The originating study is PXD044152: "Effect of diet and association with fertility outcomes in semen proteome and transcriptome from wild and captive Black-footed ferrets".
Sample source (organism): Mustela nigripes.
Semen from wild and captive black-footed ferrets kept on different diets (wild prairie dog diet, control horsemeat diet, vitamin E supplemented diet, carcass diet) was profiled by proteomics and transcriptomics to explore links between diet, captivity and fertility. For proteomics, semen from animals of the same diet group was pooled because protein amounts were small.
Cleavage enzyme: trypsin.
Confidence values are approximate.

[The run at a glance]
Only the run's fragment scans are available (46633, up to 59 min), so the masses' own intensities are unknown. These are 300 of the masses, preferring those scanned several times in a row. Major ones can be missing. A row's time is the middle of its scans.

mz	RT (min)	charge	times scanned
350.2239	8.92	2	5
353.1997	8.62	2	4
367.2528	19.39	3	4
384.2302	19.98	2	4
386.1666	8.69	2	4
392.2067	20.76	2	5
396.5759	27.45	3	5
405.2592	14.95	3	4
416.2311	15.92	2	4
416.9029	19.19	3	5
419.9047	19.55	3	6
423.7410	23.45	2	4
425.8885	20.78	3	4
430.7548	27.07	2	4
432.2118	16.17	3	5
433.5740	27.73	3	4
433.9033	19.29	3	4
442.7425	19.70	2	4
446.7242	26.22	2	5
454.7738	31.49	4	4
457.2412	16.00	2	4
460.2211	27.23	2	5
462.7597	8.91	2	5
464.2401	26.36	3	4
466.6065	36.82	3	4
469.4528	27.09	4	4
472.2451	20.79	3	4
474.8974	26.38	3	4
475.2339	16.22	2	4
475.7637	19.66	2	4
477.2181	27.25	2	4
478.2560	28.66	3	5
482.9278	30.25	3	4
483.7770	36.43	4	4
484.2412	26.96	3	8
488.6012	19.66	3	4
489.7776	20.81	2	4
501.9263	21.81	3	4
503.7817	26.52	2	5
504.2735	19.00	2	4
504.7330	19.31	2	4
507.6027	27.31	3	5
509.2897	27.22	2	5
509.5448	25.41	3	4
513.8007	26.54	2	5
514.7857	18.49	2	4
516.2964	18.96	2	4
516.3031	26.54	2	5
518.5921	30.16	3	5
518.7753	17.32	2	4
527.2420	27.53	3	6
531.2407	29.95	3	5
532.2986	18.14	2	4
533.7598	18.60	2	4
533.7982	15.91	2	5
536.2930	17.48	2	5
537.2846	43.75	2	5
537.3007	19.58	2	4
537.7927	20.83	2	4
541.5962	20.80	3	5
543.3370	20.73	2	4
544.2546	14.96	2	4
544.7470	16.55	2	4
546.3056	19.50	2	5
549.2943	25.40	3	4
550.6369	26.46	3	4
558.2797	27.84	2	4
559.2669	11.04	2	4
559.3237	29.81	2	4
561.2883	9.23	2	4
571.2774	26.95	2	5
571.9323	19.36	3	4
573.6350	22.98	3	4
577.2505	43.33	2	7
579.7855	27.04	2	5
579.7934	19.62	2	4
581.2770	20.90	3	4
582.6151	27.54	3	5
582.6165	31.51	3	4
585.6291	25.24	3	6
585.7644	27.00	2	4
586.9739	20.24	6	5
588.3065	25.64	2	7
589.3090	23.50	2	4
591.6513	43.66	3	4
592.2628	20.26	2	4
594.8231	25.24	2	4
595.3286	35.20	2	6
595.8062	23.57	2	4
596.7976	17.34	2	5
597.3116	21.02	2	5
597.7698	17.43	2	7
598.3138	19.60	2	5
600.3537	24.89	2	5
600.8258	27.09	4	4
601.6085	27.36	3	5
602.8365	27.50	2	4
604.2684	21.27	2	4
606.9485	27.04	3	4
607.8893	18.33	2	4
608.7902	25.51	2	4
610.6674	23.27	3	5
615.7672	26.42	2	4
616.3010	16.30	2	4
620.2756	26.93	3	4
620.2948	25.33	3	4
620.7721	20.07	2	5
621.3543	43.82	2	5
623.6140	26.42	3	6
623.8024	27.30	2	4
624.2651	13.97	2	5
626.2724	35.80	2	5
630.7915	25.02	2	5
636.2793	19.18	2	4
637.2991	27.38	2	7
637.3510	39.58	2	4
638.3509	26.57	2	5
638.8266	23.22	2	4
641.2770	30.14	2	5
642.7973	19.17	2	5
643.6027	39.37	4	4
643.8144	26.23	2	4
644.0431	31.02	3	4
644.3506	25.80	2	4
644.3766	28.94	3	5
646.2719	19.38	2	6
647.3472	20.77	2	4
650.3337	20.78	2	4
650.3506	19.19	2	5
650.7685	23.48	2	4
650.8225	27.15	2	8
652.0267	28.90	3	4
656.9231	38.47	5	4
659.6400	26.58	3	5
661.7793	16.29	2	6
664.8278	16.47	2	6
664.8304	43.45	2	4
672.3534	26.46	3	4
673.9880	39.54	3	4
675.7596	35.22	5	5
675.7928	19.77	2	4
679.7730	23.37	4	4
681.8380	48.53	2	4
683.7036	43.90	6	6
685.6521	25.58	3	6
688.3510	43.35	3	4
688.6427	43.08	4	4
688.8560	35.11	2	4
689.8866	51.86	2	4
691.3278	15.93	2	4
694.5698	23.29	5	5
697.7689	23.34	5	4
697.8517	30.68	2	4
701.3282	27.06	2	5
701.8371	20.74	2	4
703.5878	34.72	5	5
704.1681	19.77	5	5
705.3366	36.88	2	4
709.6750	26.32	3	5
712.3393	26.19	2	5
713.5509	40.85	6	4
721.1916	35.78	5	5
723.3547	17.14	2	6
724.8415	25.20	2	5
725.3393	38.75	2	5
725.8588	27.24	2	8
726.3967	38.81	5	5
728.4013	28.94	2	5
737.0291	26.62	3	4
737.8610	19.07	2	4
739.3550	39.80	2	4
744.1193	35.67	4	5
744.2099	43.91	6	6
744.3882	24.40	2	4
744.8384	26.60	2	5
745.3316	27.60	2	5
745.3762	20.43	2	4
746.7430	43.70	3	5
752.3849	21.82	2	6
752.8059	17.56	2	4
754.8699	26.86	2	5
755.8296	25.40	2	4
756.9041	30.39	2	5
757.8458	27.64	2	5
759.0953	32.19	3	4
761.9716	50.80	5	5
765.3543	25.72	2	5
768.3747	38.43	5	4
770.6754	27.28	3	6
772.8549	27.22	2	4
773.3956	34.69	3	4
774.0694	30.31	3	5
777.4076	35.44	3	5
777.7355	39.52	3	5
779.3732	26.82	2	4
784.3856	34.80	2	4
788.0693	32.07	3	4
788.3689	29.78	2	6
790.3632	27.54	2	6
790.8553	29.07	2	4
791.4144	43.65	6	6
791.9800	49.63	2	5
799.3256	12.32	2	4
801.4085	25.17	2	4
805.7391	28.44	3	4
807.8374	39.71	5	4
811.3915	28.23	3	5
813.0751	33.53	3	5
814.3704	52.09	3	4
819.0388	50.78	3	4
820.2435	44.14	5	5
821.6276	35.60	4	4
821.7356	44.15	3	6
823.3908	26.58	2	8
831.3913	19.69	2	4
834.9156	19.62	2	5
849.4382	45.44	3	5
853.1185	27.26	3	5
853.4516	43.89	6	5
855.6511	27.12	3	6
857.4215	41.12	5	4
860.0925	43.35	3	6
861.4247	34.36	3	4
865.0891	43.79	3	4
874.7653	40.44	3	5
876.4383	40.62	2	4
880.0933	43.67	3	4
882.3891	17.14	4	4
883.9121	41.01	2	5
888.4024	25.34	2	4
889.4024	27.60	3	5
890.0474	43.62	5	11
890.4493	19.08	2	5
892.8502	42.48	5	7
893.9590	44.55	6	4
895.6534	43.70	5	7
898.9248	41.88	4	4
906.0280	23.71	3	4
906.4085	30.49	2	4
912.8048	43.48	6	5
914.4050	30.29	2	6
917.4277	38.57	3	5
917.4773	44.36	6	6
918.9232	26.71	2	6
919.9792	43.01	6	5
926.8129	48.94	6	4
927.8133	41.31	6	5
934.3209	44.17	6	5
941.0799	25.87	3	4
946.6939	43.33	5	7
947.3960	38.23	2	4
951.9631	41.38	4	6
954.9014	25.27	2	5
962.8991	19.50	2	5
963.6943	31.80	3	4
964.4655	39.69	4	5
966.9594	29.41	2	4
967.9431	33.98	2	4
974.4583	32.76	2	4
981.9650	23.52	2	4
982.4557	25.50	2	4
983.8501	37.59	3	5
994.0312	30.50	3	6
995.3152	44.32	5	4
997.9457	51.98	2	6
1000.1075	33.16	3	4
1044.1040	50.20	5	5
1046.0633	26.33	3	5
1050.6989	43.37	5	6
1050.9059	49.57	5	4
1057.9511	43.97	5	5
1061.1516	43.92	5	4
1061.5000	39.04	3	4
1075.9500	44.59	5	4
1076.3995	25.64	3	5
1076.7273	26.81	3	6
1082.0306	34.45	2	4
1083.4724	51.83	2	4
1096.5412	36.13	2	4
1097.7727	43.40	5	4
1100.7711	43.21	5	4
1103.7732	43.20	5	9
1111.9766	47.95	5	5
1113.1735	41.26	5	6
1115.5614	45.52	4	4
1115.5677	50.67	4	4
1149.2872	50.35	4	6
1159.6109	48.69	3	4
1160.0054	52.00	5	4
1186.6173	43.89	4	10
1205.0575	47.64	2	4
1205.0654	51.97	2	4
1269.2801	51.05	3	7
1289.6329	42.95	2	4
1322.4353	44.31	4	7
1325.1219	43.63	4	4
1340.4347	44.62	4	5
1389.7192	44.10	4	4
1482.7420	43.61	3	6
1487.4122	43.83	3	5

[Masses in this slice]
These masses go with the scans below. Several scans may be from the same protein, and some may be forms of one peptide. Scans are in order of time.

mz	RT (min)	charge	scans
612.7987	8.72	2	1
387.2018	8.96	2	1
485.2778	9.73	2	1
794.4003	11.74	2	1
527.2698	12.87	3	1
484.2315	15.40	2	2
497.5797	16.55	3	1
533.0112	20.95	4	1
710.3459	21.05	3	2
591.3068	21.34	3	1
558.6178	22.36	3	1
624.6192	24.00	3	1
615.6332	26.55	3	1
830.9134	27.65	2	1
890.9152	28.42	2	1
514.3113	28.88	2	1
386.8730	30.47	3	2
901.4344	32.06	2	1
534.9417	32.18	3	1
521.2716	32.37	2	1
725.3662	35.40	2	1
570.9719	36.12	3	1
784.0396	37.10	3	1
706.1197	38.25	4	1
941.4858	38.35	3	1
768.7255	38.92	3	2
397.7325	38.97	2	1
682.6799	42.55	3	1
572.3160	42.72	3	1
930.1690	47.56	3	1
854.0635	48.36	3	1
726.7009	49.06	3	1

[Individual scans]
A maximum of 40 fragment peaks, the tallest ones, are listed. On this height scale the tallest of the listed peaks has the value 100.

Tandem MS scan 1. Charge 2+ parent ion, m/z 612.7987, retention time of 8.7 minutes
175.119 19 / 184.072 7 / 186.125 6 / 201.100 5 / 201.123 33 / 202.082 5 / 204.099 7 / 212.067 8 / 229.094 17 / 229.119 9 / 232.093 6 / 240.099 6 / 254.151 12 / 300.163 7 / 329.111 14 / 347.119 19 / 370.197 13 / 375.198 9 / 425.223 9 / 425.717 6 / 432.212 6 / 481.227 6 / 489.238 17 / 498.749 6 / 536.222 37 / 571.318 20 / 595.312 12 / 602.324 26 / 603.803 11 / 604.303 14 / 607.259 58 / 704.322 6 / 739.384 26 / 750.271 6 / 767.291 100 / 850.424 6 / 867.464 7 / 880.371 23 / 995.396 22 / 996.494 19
Fragment ions: y1 +R (175.12); y3 +AE (375.20); y4 +N (489.24); y5 +L (602.32); y6 +H (739.38); y6^2 (370.20); y8 +EQ (996.49); y8^2 (498.75); b2 +EV (229.12); y7-NH3 (850.42); y7-H2O^2 (425.22); y7-NH3^2 (425.72); a2 (201.12); parent-H2O^2 (603.80); parent-H2O^2 iso1 (604.30)
What it could be:
1. EVEQHLNAER [strong]
Protein: Testis-specific gene 10 protein isoform X1 (TSGA10, A0A8U0UZ49, Mustela putorius)
Probable co-eluting peptide: SGSDLC[+57.0215]AGC[+57.0215]GSR/2 at m/z 613.75, with b3 (232.09); b4 (347.12); y5 (536.22); y6 (607.26); y7 (767.29)

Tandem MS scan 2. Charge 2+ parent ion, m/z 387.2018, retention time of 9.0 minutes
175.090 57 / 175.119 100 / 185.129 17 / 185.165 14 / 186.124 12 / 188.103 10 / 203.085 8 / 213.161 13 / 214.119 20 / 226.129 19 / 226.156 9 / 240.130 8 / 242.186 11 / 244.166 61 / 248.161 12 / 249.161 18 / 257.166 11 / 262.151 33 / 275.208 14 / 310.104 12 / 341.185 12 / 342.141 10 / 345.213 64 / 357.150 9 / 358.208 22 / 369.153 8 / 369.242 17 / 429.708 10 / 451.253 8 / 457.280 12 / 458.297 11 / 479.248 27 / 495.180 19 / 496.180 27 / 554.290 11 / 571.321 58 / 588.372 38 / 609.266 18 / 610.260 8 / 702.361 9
Fragment ions: y2 +PK (244.17); y3 +N (358.21); y4 +V (457.28); y5 +N (571.32); y6 +M (702.36); b2 +AM (203.09); y2-H2O (226.16); y3-NH3 (341.19); y5-NH3 (554.29); a2 (175.09)
What it could be:
1. AMNVNPK [very strong]
Protein: Mitochondria-eating protein (SPATA18, A0A8U0S3B7, Mustela putorius)

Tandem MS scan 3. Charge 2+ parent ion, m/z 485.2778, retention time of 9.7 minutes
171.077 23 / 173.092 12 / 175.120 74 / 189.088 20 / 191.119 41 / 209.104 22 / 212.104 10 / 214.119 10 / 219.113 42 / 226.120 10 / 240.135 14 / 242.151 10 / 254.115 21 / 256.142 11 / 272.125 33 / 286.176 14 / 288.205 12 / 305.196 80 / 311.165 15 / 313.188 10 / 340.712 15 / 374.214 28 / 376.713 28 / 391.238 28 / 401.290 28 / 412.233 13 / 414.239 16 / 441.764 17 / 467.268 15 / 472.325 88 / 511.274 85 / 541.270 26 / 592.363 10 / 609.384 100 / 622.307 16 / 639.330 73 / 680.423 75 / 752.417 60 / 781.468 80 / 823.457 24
Fragment ions: y1 +R (175.12); y2 +L (288.21); y3 +I (401.29); y4 +A (472.33); y5 +H (609.38); y5^2 (305.20); y6 +A (680.42); y6^2 (340.71); y7 +T (781.47); y7^2 (391.24); y8^2 +T (441.76); b2 +ST (189.09); y5-NH3 (592.36); b2-H2O (171.08); b3-H2O (272.13); internal TA (173.09); internal AH (209.10)
What it could be:
1. STTAHAILR [very strong]
Protein: Testis-specific gene 10 protein isoform X1 (TSGA10, A0A8U0UZ49, Mustela putorius)

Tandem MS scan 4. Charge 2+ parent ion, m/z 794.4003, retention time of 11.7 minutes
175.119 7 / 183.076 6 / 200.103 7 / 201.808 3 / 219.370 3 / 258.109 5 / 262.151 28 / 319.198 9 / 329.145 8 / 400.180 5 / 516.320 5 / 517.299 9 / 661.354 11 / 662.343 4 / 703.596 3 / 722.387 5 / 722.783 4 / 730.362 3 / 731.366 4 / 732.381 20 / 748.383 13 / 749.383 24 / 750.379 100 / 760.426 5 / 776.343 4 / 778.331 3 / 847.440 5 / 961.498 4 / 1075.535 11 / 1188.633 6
Fragment ions: y5 (517.30); y7 +GS (661.35); y8 +V (760.43); y9 +S (847.44); y10 +N (961.50); y11 +N (1075.54); y12 +I (1188.63); b2 +AQ (200.10); b3 +E (329.15); b4 +A (400.18); y15-NH3^2 (750.38); b2-NH3 (183.08); internal QE (258.11)
What it could be:
1. AQEAINNSVGSPSSVK [very strong]
Protein: Outer dynein arm-docking complex subunit 4 (ODAD4, A0A8U0NJU4, Mustela putorius)

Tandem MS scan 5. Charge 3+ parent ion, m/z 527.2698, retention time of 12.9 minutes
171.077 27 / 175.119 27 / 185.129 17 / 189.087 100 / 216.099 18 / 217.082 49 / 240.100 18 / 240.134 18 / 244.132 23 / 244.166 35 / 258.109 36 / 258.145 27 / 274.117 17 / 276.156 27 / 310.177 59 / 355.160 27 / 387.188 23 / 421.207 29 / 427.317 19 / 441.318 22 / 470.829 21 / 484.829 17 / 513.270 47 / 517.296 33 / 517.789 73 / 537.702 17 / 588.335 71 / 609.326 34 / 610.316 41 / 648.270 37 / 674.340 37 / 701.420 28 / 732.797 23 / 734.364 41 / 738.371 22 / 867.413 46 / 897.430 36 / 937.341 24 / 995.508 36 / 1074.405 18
Fragment ions: y2 +EK (276.16); y4 +LQ (517.30); y5 +A (588.34); y6 +I (701.42); b2 +DK (244.13); y2-H2O (258.15); y3-NH3 (387.19); b3-H2O (355.16)
What it could be:
1. DKEYQSQIALQEK [strong]
Protein: Testis-specific gene 10 protein isoform X1 (TSGA10, A0A8U0UZ49, Mustela putorius)
Probable co-eluting peptide: SEEQLKEEGIEYK/3 at m/z 527.93, with b2 (217.08); y2 (310.18); y5 (609.33); y6 (738.37); y7 (867.41); y8 (995.51)

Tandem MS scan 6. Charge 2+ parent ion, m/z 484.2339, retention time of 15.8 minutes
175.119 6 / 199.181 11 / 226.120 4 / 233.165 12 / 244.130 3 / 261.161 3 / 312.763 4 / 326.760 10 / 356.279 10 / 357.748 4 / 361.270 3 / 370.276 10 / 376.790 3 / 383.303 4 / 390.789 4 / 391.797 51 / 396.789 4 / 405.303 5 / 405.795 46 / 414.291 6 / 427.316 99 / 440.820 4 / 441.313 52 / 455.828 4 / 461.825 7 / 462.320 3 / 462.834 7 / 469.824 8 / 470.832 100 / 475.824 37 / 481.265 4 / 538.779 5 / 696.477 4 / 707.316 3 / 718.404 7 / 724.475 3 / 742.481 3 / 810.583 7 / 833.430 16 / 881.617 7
Fragment ions: y1 +R (175.12); y6 (707.32); b2 +LF (261.16); a2 (233.17)
What it could be:
1. LFDQSMAR [moderate]
Protein: Dynein axonemal heavy chain 8 (DNAH8, M3YR02, Mustela putorius), if the peptide is right

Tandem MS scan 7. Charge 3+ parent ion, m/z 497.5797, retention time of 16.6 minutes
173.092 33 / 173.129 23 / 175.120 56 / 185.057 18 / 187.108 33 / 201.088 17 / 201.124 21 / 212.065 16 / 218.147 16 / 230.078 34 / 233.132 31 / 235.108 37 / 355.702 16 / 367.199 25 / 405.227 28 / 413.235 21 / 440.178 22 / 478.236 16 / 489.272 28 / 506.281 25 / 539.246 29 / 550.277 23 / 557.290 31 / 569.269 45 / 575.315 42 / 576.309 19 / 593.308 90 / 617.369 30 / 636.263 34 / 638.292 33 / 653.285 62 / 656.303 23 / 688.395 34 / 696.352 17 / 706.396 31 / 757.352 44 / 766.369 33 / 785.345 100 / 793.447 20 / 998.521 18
Fragment ions: y1 +R (175.12); y3 +VM (405.23); y4 +T (506.28); y5 +S (593.31); y6 +L (706.40); b5 (569.27); b6 +S (656.30); b7 +E (785.35); b6-H2O (638.29); a7 (757.35)
What it could be:
1. ARPEDSELSTVMR [very strong]
Protein: Dynein axonemal heavy chain 8 (DNAH8, M3YR02, Mustela putorius)

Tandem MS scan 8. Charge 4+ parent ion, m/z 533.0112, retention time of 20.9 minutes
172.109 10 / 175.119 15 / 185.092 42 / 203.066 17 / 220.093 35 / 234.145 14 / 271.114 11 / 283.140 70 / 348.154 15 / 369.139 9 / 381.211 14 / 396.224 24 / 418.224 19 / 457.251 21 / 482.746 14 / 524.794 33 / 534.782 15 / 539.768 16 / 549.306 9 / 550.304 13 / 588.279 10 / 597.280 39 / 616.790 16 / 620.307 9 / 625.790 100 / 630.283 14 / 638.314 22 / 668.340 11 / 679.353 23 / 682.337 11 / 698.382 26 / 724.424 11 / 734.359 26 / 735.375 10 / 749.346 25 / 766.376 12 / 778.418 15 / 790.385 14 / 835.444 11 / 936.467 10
Fragment ions: y2 +SK (234.15); y3 +F (381.21); y5 +EQ (638.31); y6 +Q (766.38); y8 +GL (936.47); b6 (698.38); b7 +H (835.44); b7^2 (418.22); b8^2 +E (482.75); b9^2 +N (539.77); b10^2 +D (597.28); b11^2 +G (625.79); b12^2 +L (682.34); y5-H2O (620.31); y6-NH3 (749.35); b10-H2O^2 (588.28); b11-H2O^2 (616.79)
What it could be:
1. ERDLLAHENDGLQEQFSK [very strong]
Protein: Testis-specific gene 10 protein isoform X1 (TSGA10, A0A8U0UZ49, Mustela putorius)

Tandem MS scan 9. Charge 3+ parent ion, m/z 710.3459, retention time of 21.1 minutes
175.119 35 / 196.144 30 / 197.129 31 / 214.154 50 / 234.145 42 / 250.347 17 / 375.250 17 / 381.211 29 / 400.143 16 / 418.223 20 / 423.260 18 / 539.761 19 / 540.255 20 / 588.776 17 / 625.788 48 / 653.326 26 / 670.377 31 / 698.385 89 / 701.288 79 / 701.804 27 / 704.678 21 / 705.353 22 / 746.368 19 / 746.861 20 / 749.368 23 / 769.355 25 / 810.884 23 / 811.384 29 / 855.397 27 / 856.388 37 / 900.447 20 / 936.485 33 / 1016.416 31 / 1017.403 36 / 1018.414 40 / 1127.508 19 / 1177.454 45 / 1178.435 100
The same neutral mass as scan 8, in a different charge state and at about the same time. Shared peaks include that scan's b6, b7^2, b9^2, b11^2, y2, y3 and y8.
Fragment ions: y2 +SK (234.15); y3 +F (381.21); y8 (936.49); b6 (698.39); b7^2 +H (418.22); b9^2 +EN (539.76); b11^2 +DG (625.79); b13^2 +LQ (746.37); b14^2 +E (810.88); b10-NH3^2 (588.78); parent-NH3^3 (704.68); b14^2 iso1 (811.38)
What it could be:
1. ERDLLAHENDGLQEQFSK [very strong]
Protein: Testis-specific gene 10 protein isoform X1 (TSGA10, A0A8U0UZ49, Mustela putorius)

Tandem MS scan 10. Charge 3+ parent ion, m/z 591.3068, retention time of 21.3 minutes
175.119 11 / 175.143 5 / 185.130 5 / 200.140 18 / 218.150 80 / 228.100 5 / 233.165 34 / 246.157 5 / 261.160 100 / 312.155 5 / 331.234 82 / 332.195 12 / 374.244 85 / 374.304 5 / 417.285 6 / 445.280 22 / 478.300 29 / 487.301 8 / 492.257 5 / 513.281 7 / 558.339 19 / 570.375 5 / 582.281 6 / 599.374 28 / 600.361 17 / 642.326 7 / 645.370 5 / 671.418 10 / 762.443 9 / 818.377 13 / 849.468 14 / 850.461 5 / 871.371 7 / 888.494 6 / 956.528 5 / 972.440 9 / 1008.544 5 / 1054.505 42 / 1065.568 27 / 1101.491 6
Fragment ions: y1 +R (175.12); y2 +A (246.16); y4 +QI (487.30); y5 +A (558.34); y6 +L (671.42); b4 (513.28); b5 +E (642.33); b8 +TND (972.44); b9 +E (1101.49)
What it could be:
1. RQLDETNDELAQIAR [strong]
Protein: Testis-specific gene 10 protein isoform X1 (TSGA10, A0A8U0UZ49, Mustela putorius)

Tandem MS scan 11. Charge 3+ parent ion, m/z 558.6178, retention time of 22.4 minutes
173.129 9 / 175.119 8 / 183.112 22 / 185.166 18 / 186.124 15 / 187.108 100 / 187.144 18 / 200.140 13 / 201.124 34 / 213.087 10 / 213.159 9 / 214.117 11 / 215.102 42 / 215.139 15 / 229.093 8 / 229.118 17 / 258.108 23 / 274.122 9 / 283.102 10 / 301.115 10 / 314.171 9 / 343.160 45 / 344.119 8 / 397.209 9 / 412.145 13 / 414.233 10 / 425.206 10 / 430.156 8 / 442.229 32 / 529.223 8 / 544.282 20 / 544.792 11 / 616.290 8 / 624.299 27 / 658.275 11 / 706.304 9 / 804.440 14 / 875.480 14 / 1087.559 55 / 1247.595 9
Fragment ions: y7 (804.44); y8 +A (875.48); y10 +PD (1087.56); y10^2 (544.28); y11 +C[+57.0215] (1247.60); y11^2 (624.30); b2 +DV (215.10); b3 +V (314.17); a2 (187.11)
What it could be:
1. DVVIC[+57.0215]PDASLEEAKK [strong]
Protein: Parkinson disease protein 7 homolog (PARK7, M3Y5C7, Mustela putorius)

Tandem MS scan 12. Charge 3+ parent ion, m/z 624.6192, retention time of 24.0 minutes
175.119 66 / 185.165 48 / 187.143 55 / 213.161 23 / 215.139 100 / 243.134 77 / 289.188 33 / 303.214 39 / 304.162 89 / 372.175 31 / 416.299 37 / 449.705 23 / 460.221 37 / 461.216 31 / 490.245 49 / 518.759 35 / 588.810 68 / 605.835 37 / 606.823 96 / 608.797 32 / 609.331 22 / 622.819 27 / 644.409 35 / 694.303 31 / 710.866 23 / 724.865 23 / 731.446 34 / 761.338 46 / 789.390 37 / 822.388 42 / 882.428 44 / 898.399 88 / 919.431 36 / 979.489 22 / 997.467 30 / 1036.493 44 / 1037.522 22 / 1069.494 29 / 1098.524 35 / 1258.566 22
Fragment ions: y1 +R (175.12); y2 +E (304.16); y6 (761.34); y7 +H (898.40); y7^2 (449.71); y8 +V (997.47); y9 +T (1098.52); y10 +C[+57.0215] (1258.57); y11^2 +E (694.30); b2 +IE (243.13); b3 +E (372.18); a2 (215.14)
What it could be:
1. IEELEC[+57.0215]TVHNLDDER [very strong]
Protein: Testis-specific gene 10 protein isoform X1 (TSGA10, A0A8U0UZ49, Mustela putorius)

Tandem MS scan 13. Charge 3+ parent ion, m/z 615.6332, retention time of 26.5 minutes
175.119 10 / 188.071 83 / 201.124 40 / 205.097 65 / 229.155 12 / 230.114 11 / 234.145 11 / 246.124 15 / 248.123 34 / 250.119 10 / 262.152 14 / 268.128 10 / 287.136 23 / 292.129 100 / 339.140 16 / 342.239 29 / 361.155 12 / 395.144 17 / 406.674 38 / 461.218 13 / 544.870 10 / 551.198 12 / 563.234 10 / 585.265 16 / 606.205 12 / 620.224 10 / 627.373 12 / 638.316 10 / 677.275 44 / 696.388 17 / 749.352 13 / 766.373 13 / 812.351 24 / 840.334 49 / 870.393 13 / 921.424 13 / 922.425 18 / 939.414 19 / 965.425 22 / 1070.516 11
Fragment ions: y2 +SK (234.15); y5 +EQF (638.32); y6 +Q (766.37); b9 (965.43); y6-NH3 (749.35); a2 (201.12)
What it could be:
1. DLLAHENDGLQEQFSK as its M+1 isotope [strong]
Protein: Testis-specific gene 10 protein isoform X1 (TSGA10, A0A8U0UZ49, Mustela putorius)

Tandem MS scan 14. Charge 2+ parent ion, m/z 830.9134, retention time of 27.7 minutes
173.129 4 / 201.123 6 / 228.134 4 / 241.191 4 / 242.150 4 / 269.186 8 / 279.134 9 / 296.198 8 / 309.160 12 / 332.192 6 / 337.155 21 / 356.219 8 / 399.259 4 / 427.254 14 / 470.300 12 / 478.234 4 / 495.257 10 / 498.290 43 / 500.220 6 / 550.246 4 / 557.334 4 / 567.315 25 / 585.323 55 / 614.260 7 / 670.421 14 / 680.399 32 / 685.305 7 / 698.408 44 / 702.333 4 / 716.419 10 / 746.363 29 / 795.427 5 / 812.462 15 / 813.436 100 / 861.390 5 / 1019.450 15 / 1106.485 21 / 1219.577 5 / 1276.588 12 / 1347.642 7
Fragment ions: y4 (550.25); y6 +PV (746.36); y7 +D (861.39); y9 +GT (1019.45); y10 +S (1106.49); y11 +L (1219.58); y12 +G (1276.59); y13 +A (1347.64); b2 +VT (201.12); b3-H2O (296.20); a2 (173.13)
What it could be:
1. VTIAGLSGTDPVQC[+57.0215]SR [strong]
Protein: Parkinson disease protein 7 homolog (PARK7, M3Y5C7, Mustela putorius)

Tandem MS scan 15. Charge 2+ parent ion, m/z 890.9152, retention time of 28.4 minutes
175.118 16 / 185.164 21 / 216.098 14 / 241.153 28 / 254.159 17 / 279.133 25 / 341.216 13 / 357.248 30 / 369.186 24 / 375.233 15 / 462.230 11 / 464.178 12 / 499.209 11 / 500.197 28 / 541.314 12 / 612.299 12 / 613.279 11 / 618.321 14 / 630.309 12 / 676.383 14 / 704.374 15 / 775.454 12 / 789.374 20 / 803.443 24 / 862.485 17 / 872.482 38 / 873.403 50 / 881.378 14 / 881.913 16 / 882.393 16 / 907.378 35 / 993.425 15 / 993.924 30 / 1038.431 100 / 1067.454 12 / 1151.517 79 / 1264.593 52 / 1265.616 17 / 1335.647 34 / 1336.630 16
Fragment ions: y1 +R (175.12); y3 +IS (375.23); y5 +QD (618.32); y7 +C[+57.0215]E (907.38); y8 +M (1038.43); y9 +I (1151.52); y10 +L (1264.59); y11 +A (1335.65); b2 +QS (216.10); b6 (630.31); b5-H2O (499.21); b5-NH3 (500.20); b6-H2O (612.30); b6-NH3 (613.28); parent-H2O^2 (881.91); parent-NH3^2 (882.39)
What it could be:
1. QSTEALIMC[+57.0215]EQDISR [very strong]
Protein: Testis-specific gene 10 protein isoform X1 (TSGA10, A0A8U0UZ49, Mustela putorius)

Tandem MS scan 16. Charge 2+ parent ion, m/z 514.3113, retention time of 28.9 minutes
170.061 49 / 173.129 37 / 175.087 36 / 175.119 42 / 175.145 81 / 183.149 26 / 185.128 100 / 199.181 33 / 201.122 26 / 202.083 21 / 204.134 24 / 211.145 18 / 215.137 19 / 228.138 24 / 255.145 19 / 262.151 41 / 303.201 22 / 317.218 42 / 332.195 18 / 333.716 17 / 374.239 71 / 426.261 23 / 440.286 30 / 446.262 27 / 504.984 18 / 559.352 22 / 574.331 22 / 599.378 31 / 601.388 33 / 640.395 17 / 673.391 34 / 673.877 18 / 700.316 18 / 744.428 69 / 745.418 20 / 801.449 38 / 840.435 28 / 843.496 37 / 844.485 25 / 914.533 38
Fragment ions: y2 +GK (204.13); y3 +L (317.22); y4 +E (446.26); y5 +I (559.35); y6 +N (673.39); y7 +A (744.43); y8 +V (843.50); y9 +A (914.53); b2 +LA (185.13)
What it could be:
1. LAVANIELGK [very strong]
Protein: Dynein axonemal heavy chain 8 (DNAH8, M3YR02, Mustela putorius)

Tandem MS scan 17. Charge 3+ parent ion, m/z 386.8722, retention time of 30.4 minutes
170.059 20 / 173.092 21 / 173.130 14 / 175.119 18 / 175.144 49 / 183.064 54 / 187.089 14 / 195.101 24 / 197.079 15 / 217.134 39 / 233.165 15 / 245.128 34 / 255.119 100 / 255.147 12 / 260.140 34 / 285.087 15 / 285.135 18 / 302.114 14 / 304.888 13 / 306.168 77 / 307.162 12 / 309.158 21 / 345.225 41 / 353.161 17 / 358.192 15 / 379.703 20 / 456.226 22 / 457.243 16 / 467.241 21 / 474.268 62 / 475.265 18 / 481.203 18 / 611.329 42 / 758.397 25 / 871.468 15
Fragment ions: y1 +R (175.12); y3 +IG (345.23); y4 +E (474.27); y5 +H (611.33); y5^2 (306.17); y6 +F (758.40); y6^2 (379.70); y4-NH3 (457.24); a2 (260.14)
What it could be:
1. TWLFHEIGR [very strong]
Protein: Outer dynein arm-docking complex subunit 4 (ODAD4, A0A8U0NJU4, Mustela putorius)

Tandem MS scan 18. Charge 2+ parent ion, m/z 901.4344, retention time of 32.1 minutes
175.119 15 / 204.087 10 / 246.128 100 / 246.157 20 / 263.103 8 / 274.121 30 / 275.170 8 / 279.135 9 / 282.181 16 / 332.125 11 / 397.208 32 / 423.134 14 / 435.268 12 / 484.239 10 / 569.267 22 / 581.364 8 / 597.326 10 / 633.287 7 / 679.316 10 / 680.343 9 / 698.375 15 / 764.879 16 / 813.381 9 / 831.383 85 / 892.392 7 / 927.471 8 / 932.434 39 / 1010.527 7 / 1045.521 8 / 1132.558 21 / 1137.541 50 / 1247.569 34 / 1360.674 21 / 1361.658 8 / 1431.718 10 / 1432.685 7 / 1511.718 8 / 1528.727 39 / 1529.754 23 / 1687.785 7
Fragment ions: y2 +QK (275.17); y5 +NED (633.29); y7 +PT (831.38); y8 +T (932.43); y9 +L (1045.52); y10 +S (1132.56); y11 +D (1247.57); y12 +L (1360.67); y13 +A (1431.72); y14 +P (1528.73); y14^2 (764.88); b2 +C[+57.0215]I (274.12); y7-H2O (813.38); y14-NH3 (1511.72); a2 (246.13); internal IPA (282.18); internal PALD (397.21); internal PALDS (484.24); internal PALDSL (597.33)
What it could be:
1. C[+57.0215]IPALDSLTPTNEDQK [very strong]
Protein: 60 kDa heat shock protein, mitochondrial (HSPD1, A0A8U0T462, Mustela putorius)

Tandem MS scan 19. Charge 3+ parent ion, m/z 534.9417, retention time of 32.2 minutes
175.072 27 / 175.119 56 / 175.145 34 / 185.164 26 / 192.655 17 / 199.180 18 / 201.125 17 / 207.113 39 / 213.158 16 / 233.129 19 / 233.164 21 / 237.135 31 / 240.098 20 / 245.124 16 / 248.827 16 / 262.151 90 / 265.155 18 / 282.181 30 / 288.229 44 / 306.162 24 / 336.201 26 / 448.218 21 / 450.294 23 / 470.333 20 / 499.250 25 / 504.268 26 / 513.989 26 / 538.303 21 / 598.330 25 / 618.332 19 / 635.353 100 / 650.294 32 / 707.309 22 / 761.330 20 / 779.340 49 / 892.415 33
Fragment ions: y1 +R (175.12); y2 +M (306.16); y5 +SEQ (650.29); y6 +E (779.34); y7 +I (892.42); b4 (499.25); b5 +V (598.33); y6-H2O (761.33)
What it could be:
1. QIEQVLIESEQMR [very strong]
Protein: Dynein axonemal heavy chain 8 (DNAH8, M3YR02, Mustela putorius)

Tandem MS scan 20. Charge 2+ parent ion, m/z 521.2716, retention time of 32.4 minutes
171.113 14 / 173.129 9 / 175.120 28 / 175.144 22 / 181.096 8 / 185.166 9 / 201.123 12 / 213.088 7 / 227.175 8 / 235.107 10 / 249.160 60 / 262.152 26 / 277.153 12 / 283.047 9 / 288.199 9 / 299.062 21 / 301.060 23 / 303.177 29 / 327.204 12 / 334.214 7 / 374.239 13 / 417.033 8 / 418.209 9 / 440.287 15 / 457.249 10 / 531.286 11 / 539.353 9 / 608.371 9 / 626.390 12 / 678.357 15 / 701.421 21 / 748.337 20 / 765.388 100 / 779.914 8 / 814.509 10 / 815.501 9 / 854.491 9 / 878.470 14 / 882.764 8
Fragment ions: y1 +R (175.12); y3 +GA (303.18); y4 +D (418.21); y5 +L (531.29); y6 +F (678.36); y7 +S (765.39); y8 +L (878.47); b2 +YL (277.15); a2 (249.16); internal LS-CO (173.13); internal LS (201.12); internal SF (235.11)
What it could be:
1. YLSFLDGAR [very strong]
Protein: Dynein axonemal heavy chain 8 (DNAH8, M3YR02, Mustela putorius)

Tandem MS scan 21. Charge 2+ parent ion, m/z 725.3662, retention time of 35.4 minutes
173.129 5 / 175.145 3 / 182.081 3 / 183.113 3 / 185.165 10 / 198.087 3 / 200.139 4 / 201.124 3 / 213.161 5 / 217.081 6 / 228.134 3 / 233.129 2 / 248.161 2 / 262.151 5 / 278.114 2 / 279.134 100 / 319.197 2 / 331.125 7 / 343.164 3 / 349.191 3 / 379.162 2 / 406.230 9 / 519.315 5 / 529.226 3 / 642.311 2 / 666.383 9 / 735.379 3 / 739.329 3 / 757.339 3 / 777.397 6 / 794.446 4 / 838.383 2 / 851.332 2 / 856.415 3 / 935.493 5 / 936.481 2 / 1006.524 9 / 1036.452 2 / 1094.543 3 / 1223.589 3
Fragment ions: y3 +AMK (349.19); y7 (735.38); y9 +SL (935.49); y10 +A (1006.52); b2 +SE (217.08); b3 +N (331.13)
What it could be:
1. SENIASLGESLAMK [strong]
Protein: Testis-specific gene 10 protein isoform X1 (TSGA10, A0A8U0UZ49, Mustela putorius)

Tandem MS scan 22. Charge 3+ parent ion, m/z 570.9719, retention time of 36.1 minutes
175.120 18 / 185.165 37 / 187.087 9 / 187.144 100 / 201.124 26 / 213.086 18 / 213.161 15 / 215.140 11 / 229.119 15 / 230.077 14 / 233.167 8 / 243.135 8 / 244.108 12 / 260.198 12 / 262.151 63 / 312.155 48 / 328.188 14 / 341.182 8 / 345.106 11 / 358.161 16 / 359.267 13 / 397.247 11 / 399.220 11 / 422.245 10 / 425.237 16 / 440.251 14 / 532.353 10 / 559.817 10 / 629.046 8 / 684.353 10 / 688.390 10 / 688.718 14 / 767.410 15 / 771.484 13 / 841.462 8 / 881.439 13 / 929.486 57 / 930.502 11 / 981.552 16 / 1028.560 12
Fragment ions: y1 +R (175.12); y6 (767.41); y8 +TI (981.55); b2 +GW (244.11)
What it could be:
1. GWALDSVTIHNEVLR as its M+1 isotope [weak]
Protein: Dynein axonemal heavy chain 8 (DNAH8, M3YR02, Mustela putorius), if the peptide is right

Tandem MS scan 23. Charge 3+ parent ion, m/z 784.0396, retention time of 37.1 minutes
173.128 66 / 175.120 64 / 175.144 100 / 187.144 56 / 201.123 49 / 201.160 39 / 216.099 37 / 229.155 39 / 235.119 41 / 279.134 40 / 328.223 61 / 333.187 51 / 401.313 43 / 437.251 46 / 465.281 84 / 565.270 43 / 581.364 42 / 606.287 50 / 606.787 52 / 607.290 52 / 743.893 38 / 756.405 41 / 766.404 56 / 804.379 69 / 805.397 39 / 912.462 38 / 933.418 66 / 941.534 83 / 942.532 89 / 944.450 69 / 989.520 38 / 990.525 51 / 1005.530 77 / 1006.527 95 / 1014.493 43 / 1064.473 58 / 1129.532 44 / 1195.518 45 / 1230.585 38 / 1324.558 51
Fragment ions: y1 +R (175.12); y3 +SA (333.19); y7 (804.38); y8 +E (933.42); y9 +M (1064.47); y10 +M (1195.52); y11 +E (1324.56); b8 (912.46); y4-NH3^2 (216.10); b7-NH3 (766.40)
What it could be:
1. QLVAKDQEIEMMENELDSAR as its M+1 isotope [strong]
Protein: Testis-specific gene 10 protein isoform X1 (TSGA10, A0A8U0UZ49, Mustela putorius)

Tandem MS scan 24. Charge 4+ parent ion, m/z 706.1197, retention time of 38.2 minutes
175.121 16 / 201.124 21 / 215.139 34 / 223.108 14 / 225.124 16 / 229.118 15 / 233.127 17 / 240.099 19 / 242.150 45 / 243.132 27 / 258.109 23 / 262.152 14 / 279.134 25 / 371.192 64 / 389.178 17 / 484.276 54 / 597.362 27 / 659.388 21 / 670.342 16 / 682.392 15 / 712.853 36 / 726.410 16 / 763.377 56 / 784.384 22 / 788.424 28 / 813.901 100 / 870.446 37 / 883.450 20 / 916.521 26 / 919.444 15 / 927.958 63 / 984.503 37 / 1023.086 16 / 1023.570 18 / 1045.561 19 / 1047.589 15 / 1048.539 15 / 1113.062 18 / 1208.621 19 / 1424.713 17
Fragment ions: y1 +R (175.12); y5 (659.39); y6 +E (788.42); y7 +K (916.52); y8 +E (1045.56); y9 +Y (1208.62); y11 +SE (1424.71); y11^2 (712.85); y12^2 +T (763.38); y13^2 +T (813.90); y14^2 +I (870.45); y15^2 +D (927.96); y16^2 +L (984.50); y17^2 +Q (1048.54); y18^2 +E (1113.06); b2 +IQ (242.15); b3 +E (371.19); b4 +I (484.28); b5 +I (597.36); b6 +E (726.41); y15-NH3^2 (919.44); b2-NH3 (225.12); internal LD-CO (201.12); internal IT (215.14); internal LD (229.12); internal QE-H2O (240.10); internal EI (243.13); internal QE (258.11)
What it could be:
1. IQEIIEQLDITTSEYEKEKLNER [very strong]
Protein: 60 kDa heat shock protein, mitochondrial (HSPD1, A0A8U0T462, Mustela putorius)

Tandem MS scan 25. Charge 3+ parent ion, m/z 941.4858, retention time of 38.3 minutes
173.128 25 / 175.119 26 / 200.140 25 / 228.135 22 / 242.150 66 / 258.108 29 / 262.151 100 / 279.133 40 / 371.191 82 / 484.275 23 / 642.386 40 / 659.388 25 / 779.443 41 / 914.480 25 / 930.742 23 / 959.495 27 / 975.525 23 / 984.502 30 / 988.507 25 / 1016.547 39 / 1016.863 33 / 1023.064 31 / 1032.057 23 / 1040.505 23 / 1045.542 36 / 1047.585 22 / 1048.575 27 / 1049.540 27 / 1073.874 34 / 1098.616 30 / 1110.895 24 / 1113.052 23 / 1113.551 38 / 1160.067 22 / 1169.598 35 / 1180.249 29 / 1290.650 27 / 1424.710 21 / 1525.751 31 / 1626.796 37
Fragment ions: y1 +R (175.12); y5 (659.39); y11 (1424.71); y12 +T (1525.75); y13 +T (1626.80); y16^2 +LDI (984.50); y18^2 +EQ (1113.05); y19^2 +I (1169.60); y21^2 +EI (1290.65); b2 +IQ (242.15); b3 +E (371.19); b4 +I (484.28); y18^2 iso1 (1113.55)
What it could be:
1. IQEIIEQLDITTSEYEKEKLNER as its M+1 isotope [strong]
Protein: 60 kDa heat shock protein, mitochondrial (HSPD1, A0A8U0T462, Mustela putorius)

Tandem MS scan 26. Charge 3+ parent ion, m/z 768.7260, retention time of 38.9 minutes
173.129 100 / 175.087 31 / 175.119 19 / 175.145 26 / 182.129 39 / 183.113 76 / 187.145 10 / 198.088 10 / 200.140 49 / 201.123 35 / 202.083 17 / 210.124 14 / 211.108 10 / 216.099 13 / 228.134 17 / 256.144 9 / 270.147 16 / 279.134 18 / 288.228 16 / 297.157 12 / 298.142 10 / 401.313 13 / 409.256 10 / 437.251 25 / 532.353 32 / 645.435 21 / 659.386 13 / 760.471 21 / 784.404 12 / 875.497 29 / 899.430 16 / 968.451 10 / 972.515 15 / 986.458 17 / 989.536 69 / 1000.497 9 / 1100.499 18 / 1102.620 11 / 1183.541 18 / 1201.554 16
Fragment ions: -
What it could be: no reliable match

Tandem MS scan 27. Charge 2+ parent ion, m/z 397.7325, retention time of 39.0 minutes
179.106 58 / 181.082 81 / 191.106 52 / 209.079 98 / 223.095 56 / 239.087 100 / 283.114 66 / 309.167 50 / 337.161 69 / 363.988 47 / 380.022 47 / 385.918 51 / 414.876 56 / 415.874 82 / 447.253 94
Fragment ions: -
What it could be: unknown

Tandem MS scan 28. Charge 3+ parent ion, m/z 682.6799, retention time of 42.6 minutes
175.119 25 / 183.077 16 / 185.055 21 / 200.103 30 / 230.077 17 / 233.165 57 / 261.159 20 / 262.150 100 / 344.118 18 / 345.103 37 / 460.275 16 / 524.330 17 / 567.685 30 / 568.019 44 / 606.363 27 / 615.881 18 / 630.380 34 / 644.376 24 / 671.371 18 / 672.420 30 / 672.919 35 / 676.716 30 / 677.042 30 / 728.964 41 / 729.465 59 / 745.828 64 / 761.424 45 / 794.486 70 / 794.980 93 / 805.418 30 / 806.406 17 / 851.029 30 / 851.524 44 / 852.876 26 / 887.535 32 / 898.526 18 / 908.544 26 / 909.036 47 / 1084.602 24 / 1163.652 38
Fragment ions: y1 +R (175.12); y4 +HLV (524.33); y7 +FNI (898.53); y8 +W (1084.60); b2 +FI (261.16); a2 (233.17)
What it could be:
1. FITPEDEQWFNIHLVR as its M+2 isotope [moderate]
2. FITPEDEQ[+0.9840]WFNIHLVR as its M+1 isotope [very weak]
A deamidated peptide is hard to tell from a heavier isotope of the unmodified one.
Protein: Dynein axonemal heavy chain 8 (DNAH8, M3YR02, Mustela putorius)

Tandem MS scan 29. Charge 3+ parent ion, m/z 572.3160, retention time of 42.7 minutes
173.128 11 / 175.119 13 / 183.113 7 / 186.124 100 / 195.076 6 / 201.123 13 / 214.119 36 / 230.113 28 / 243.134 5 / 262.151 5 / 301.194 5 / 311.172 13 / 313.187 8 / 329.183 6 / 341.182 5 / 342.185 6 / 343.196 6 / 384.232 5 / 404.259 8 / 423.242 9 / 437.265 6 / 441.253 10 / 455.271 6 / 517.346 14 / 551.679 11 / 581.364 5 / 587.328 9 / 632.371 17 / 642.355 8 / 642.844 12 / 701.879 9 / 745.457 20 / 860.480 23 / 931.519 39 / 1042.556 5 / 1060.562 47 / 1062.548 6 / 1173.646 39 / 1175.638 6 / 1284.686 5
Fragment ions: y1 +R (175.12); y3 +TK (404.26); y4 +I (517.35); y5 +D (632.37); y6 +L (745.46); y7 +D (860.48); y8 +A (931.52); y9 +E (1060.56); y10 +L (1173.65); y10^2 (587.33); y12^2 +TQ (701.88); b2 +NV (214.12); b3 +V (313.19); y9-H2O (1042.56); y11-NH3 (1284.69); y11-H2O^2 (642.36); y11-NH3^2 (642.84); a2 (186.12); internal VT-CO (173.13); internal VT-H2O (183.11); internal VT (201.12); internal TQ (230.11); internal LE (243.13); internal VTQ-H2O (311.17); internal VTQ (329.18); internal TQL (343.20)
What it could be:
1. NVVTQLEADLDITKR [very strong]
Protein: Testis-specific gene 10 protein isoform X1 (TSGA10, A0A8U0UZ49, Mustela putorius)

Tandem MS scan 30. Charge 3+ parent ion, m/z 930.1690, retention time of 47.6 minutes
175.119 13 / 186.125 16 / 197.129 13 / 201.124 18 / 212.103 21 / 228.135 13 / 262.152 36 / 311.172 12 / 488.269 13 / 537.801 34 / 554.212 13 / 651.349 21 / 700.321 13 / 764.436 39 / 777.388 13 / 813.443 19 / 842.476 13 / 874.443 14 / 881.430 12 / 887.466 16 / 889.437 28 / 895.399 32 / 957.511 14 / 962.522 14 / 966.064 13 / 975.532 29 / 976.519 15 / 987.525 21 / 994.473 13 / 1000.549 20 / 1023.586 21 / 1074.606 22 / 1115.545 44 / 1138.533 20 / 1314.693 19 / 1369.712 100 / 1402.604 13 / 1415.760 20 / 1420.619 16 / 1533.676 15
Fragment ions: y1 +R (175.12); y7 (842.48); y8 +D (957.51); y12 (1369.71); b6 (651.35); b7 +I (764.44); b9 +PN (975.53); b9^2 (488.27); b10 +V (1074.61); b10^2 (537.80); internal PNV (311.17)
What it could be:
1. TEVHLAIPNVVMIPSLDDIQQAINR as its M+2 isotope [strong]
Protein: Dynein axonemal heavy chain 8 (DNAH8, M3YR02, Mustela putorius)

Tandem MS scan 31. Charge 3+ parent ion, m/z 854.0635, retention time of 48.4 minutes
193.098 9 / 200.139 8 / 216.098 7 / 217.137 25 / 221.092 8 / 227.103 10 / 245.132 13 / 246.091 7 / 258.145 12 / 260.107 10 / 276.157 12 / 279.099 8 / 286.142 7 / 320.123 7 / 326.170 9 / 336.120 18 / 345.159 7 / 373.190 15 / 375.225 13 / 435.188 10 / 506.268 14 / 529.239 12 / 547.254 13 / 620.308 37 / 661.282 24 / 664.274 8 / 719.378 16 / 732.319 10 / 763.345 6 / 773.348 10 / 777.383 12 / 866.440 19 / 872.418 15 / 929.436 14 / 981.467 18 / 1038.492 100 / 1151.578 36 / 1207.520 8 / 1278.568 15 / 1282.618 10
Fragment ions: y2 +EK (276.16); y3 +V (375.23); y4 +M (506.27); y5 +N (620.31); y6 +V (719.38); y7 +F (866.44); y8 +D (981.47); y9 +G (1038.49); y10 +L (1151.58); y11 +M (1282.62); b2 +IM (245.13); b3 +Q (373.19); b5 +SS (547.25); b7 +PE (773.35); b8 +V (872.42); b9 +G (929.44); b11 +YD (1207.52); b12 +A (1278.57); y2-H2O (258.15); b5-H2O (529.24); a2 (217.14); internal GY-CO (193.10); internal QS (216.10); internal GY (221.09); internal PE (227.10); internal NM (246.09); internal MQ (260.11); internal YD (279.10); internal EVG (286.14); internal GDF (320.12); internal PEV (326.17); internal GYD (336.12); internal VNM (345.16); internal VGYD (435.19); internal PEVGYD (661.28)
What it could be:
1. IMQSSPEVGYDAMLGDFVNMVEK [very strong]
Protein: 60 kDa heat shock protein, mitochondrial (HSPD1, A0A8U0T462, Mustela putorius)

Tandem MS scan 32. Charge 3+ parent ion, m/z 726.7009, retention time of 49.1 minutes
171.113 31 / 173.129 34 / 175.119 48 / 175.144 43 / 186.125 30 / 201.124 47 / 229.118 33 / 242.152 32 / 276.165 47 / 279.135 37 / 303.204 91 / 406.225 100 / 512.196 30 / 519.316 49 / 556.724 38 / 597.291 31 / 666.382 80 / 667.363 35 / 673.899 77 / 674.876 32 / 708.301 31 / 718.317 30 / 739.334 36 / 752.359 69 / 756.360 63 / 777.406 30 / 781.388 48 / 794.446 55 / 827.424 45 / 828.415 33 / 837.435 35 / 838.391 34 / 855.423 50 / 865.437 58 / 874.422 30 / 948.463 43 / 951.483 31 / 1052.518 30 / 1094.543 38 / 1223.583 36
Fragment ions: y1 +R (175.12); y2 +T (276.17); y6 (781.39); y8 +GI (951.48); y9 +T (1052.52); b7 (752.36); b8 +L (865.44); b15-H2O^2 (828.42)
What it could be:
1. HGLTVEDLIM[+15.9949]TGINYLDTR as its M+1 isotope [strong]
Protein: Outer dynein arm-docking complex subunit 4 (ODAD4, A0A8U0NJU4, Mustela putorius)

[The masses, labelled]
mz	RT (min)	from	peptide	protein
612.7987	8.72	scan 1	EVEQHLNAER	TSGA10
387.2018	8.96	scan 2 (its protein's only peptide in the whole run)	AMNVNPK	SPATA18 (rests on one peptide)
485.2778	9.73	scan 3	STTAHAILR	TSGA10
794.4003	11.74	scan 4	AQEAINNSVGSPSSVK	ODAD4
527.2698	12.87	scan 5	DKEYQSQIALQEK	TSGA10
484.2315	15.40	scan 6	LFDQSMAR (uncertain)	DNAH8, if the peptide is right
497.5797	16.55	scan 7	ARPEDSELSTVMR	DNAH8
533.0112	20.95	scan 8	ERDLLAHENDGLQEQFSK	TSGA10
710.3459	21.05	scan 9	ERDLLAHENDGLQEQFSK	TSGA10
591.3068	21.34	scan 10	RQLDETNDELAQIAR	TSGA10
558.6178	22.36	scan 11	DVVIC[+57.0215]PDASLEEAKK	PARK7
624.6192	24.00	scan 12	IEELEC[+57.0215]TVHNLDDER	TSGA10
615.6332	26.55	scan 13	DLLAHENDGLQEQFSK as its M+1 isotope	TSGA10
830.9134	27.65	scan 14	VTIAGLSGTDPVQC[+57.0215]SR	PARK7
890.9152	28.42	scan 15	QSTEALIMC[+57.0215]EQDISR	TSGA10
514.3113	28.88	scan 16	LAVANIELGK	DNAH8
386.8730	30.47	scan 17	TWLFHEIGR	ODAD4
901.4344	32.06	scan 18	C[+57.0215]IPALDSLTPTNEDQK	HSPD1
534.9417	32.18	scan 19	QIEQVLIESEQMR	DNAH8
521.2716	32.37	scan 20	YLSFLDGAR	DNAH8
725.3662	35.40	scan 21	SENIASLGESLAMK	TSGA10
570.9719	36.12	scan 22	GWALDSVTIHNEVLR as its M+1 isotope (uncertain)	DNAH8, if the peptide is right
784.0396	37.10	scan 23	QLVAKDQEIEMMENELDSAR as its M+1 isotope	TSGA10
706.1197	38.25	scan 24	IQEIIEQLDITTSEYEKEKLNER	HSPD1
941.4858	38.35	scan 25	IQEIIEQLDITTSEYEKEKLNER as its M+1 isotope	HSPD1
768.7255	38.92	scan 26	unknown	-
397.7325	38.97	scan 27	unknown	-
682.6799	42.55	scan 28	FITPEDEQWFNIHLVR as its M+2 isotope (uncertain)	DNAH8
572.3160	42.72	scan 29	NVVTQLEADLDITKR	TSGA10
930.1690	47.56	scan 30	TEVHLAIPNVVMIPSLDDIQQAINR as its M+2 isotope	DNAH8
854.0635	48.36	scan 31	IMQSSPEVGYDAMLGDFVNMVEK	HSPD1
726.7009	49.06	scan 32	HGLTVEDLIM[+15.9949]TGINYLDTR as its M+1 isotope	ODAD4

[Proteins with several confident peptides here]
- Scans 1, 3, 5, 8, 9, 10, 12, 13, 15, 21, 23 and 29: 11 peptides of Testis-specific gene 10 protein isoform X1 (TSGA10, A0A8U0UZ49, Mustela putorius). These scans cover residues 285-293, 338-352, 475-488, 508-522, 525-557, 659-668, 722-741, 770-782 and 812-826 of its 892 residues.
- Scans 4, 17 and 32: 3 peptides of Outer dynein arm-docking complex subunit 4 (ODAD4, A0A8U0NJU4, Mustela putorius). These scans cover residues 123-138, 237-255 and 417-425 of its 715 residues.
- Scans 7, 16, 19, 20, 28 and 30: 6 peptides of Dynein axonemal heavy chain 8 (DNAH8, M3YR02, Mustela putorius). These scans cover residues 333-341, 390-402, 1124-1148, 2278-2290, 2941-2956 and 3542-3551 of its 4731 residues. Scans 6 and 22 may belong here too.
- Scans 11 and 14: 2 peptides of Parkinson disease protein 7 homolog (PARK7, M3Y5C7, Mustela putorius). These scans cover residues 33-63 of its 189 residues.
- Scans 18, 24, 25 and 31: 3 peptides of 60 kDa heat shock protein, mitochondrial (HSPD1, A0A8U0T462, Mustela putorius). These scans cover residues 371-393, 447-462 and 494-516 of its 573 residues.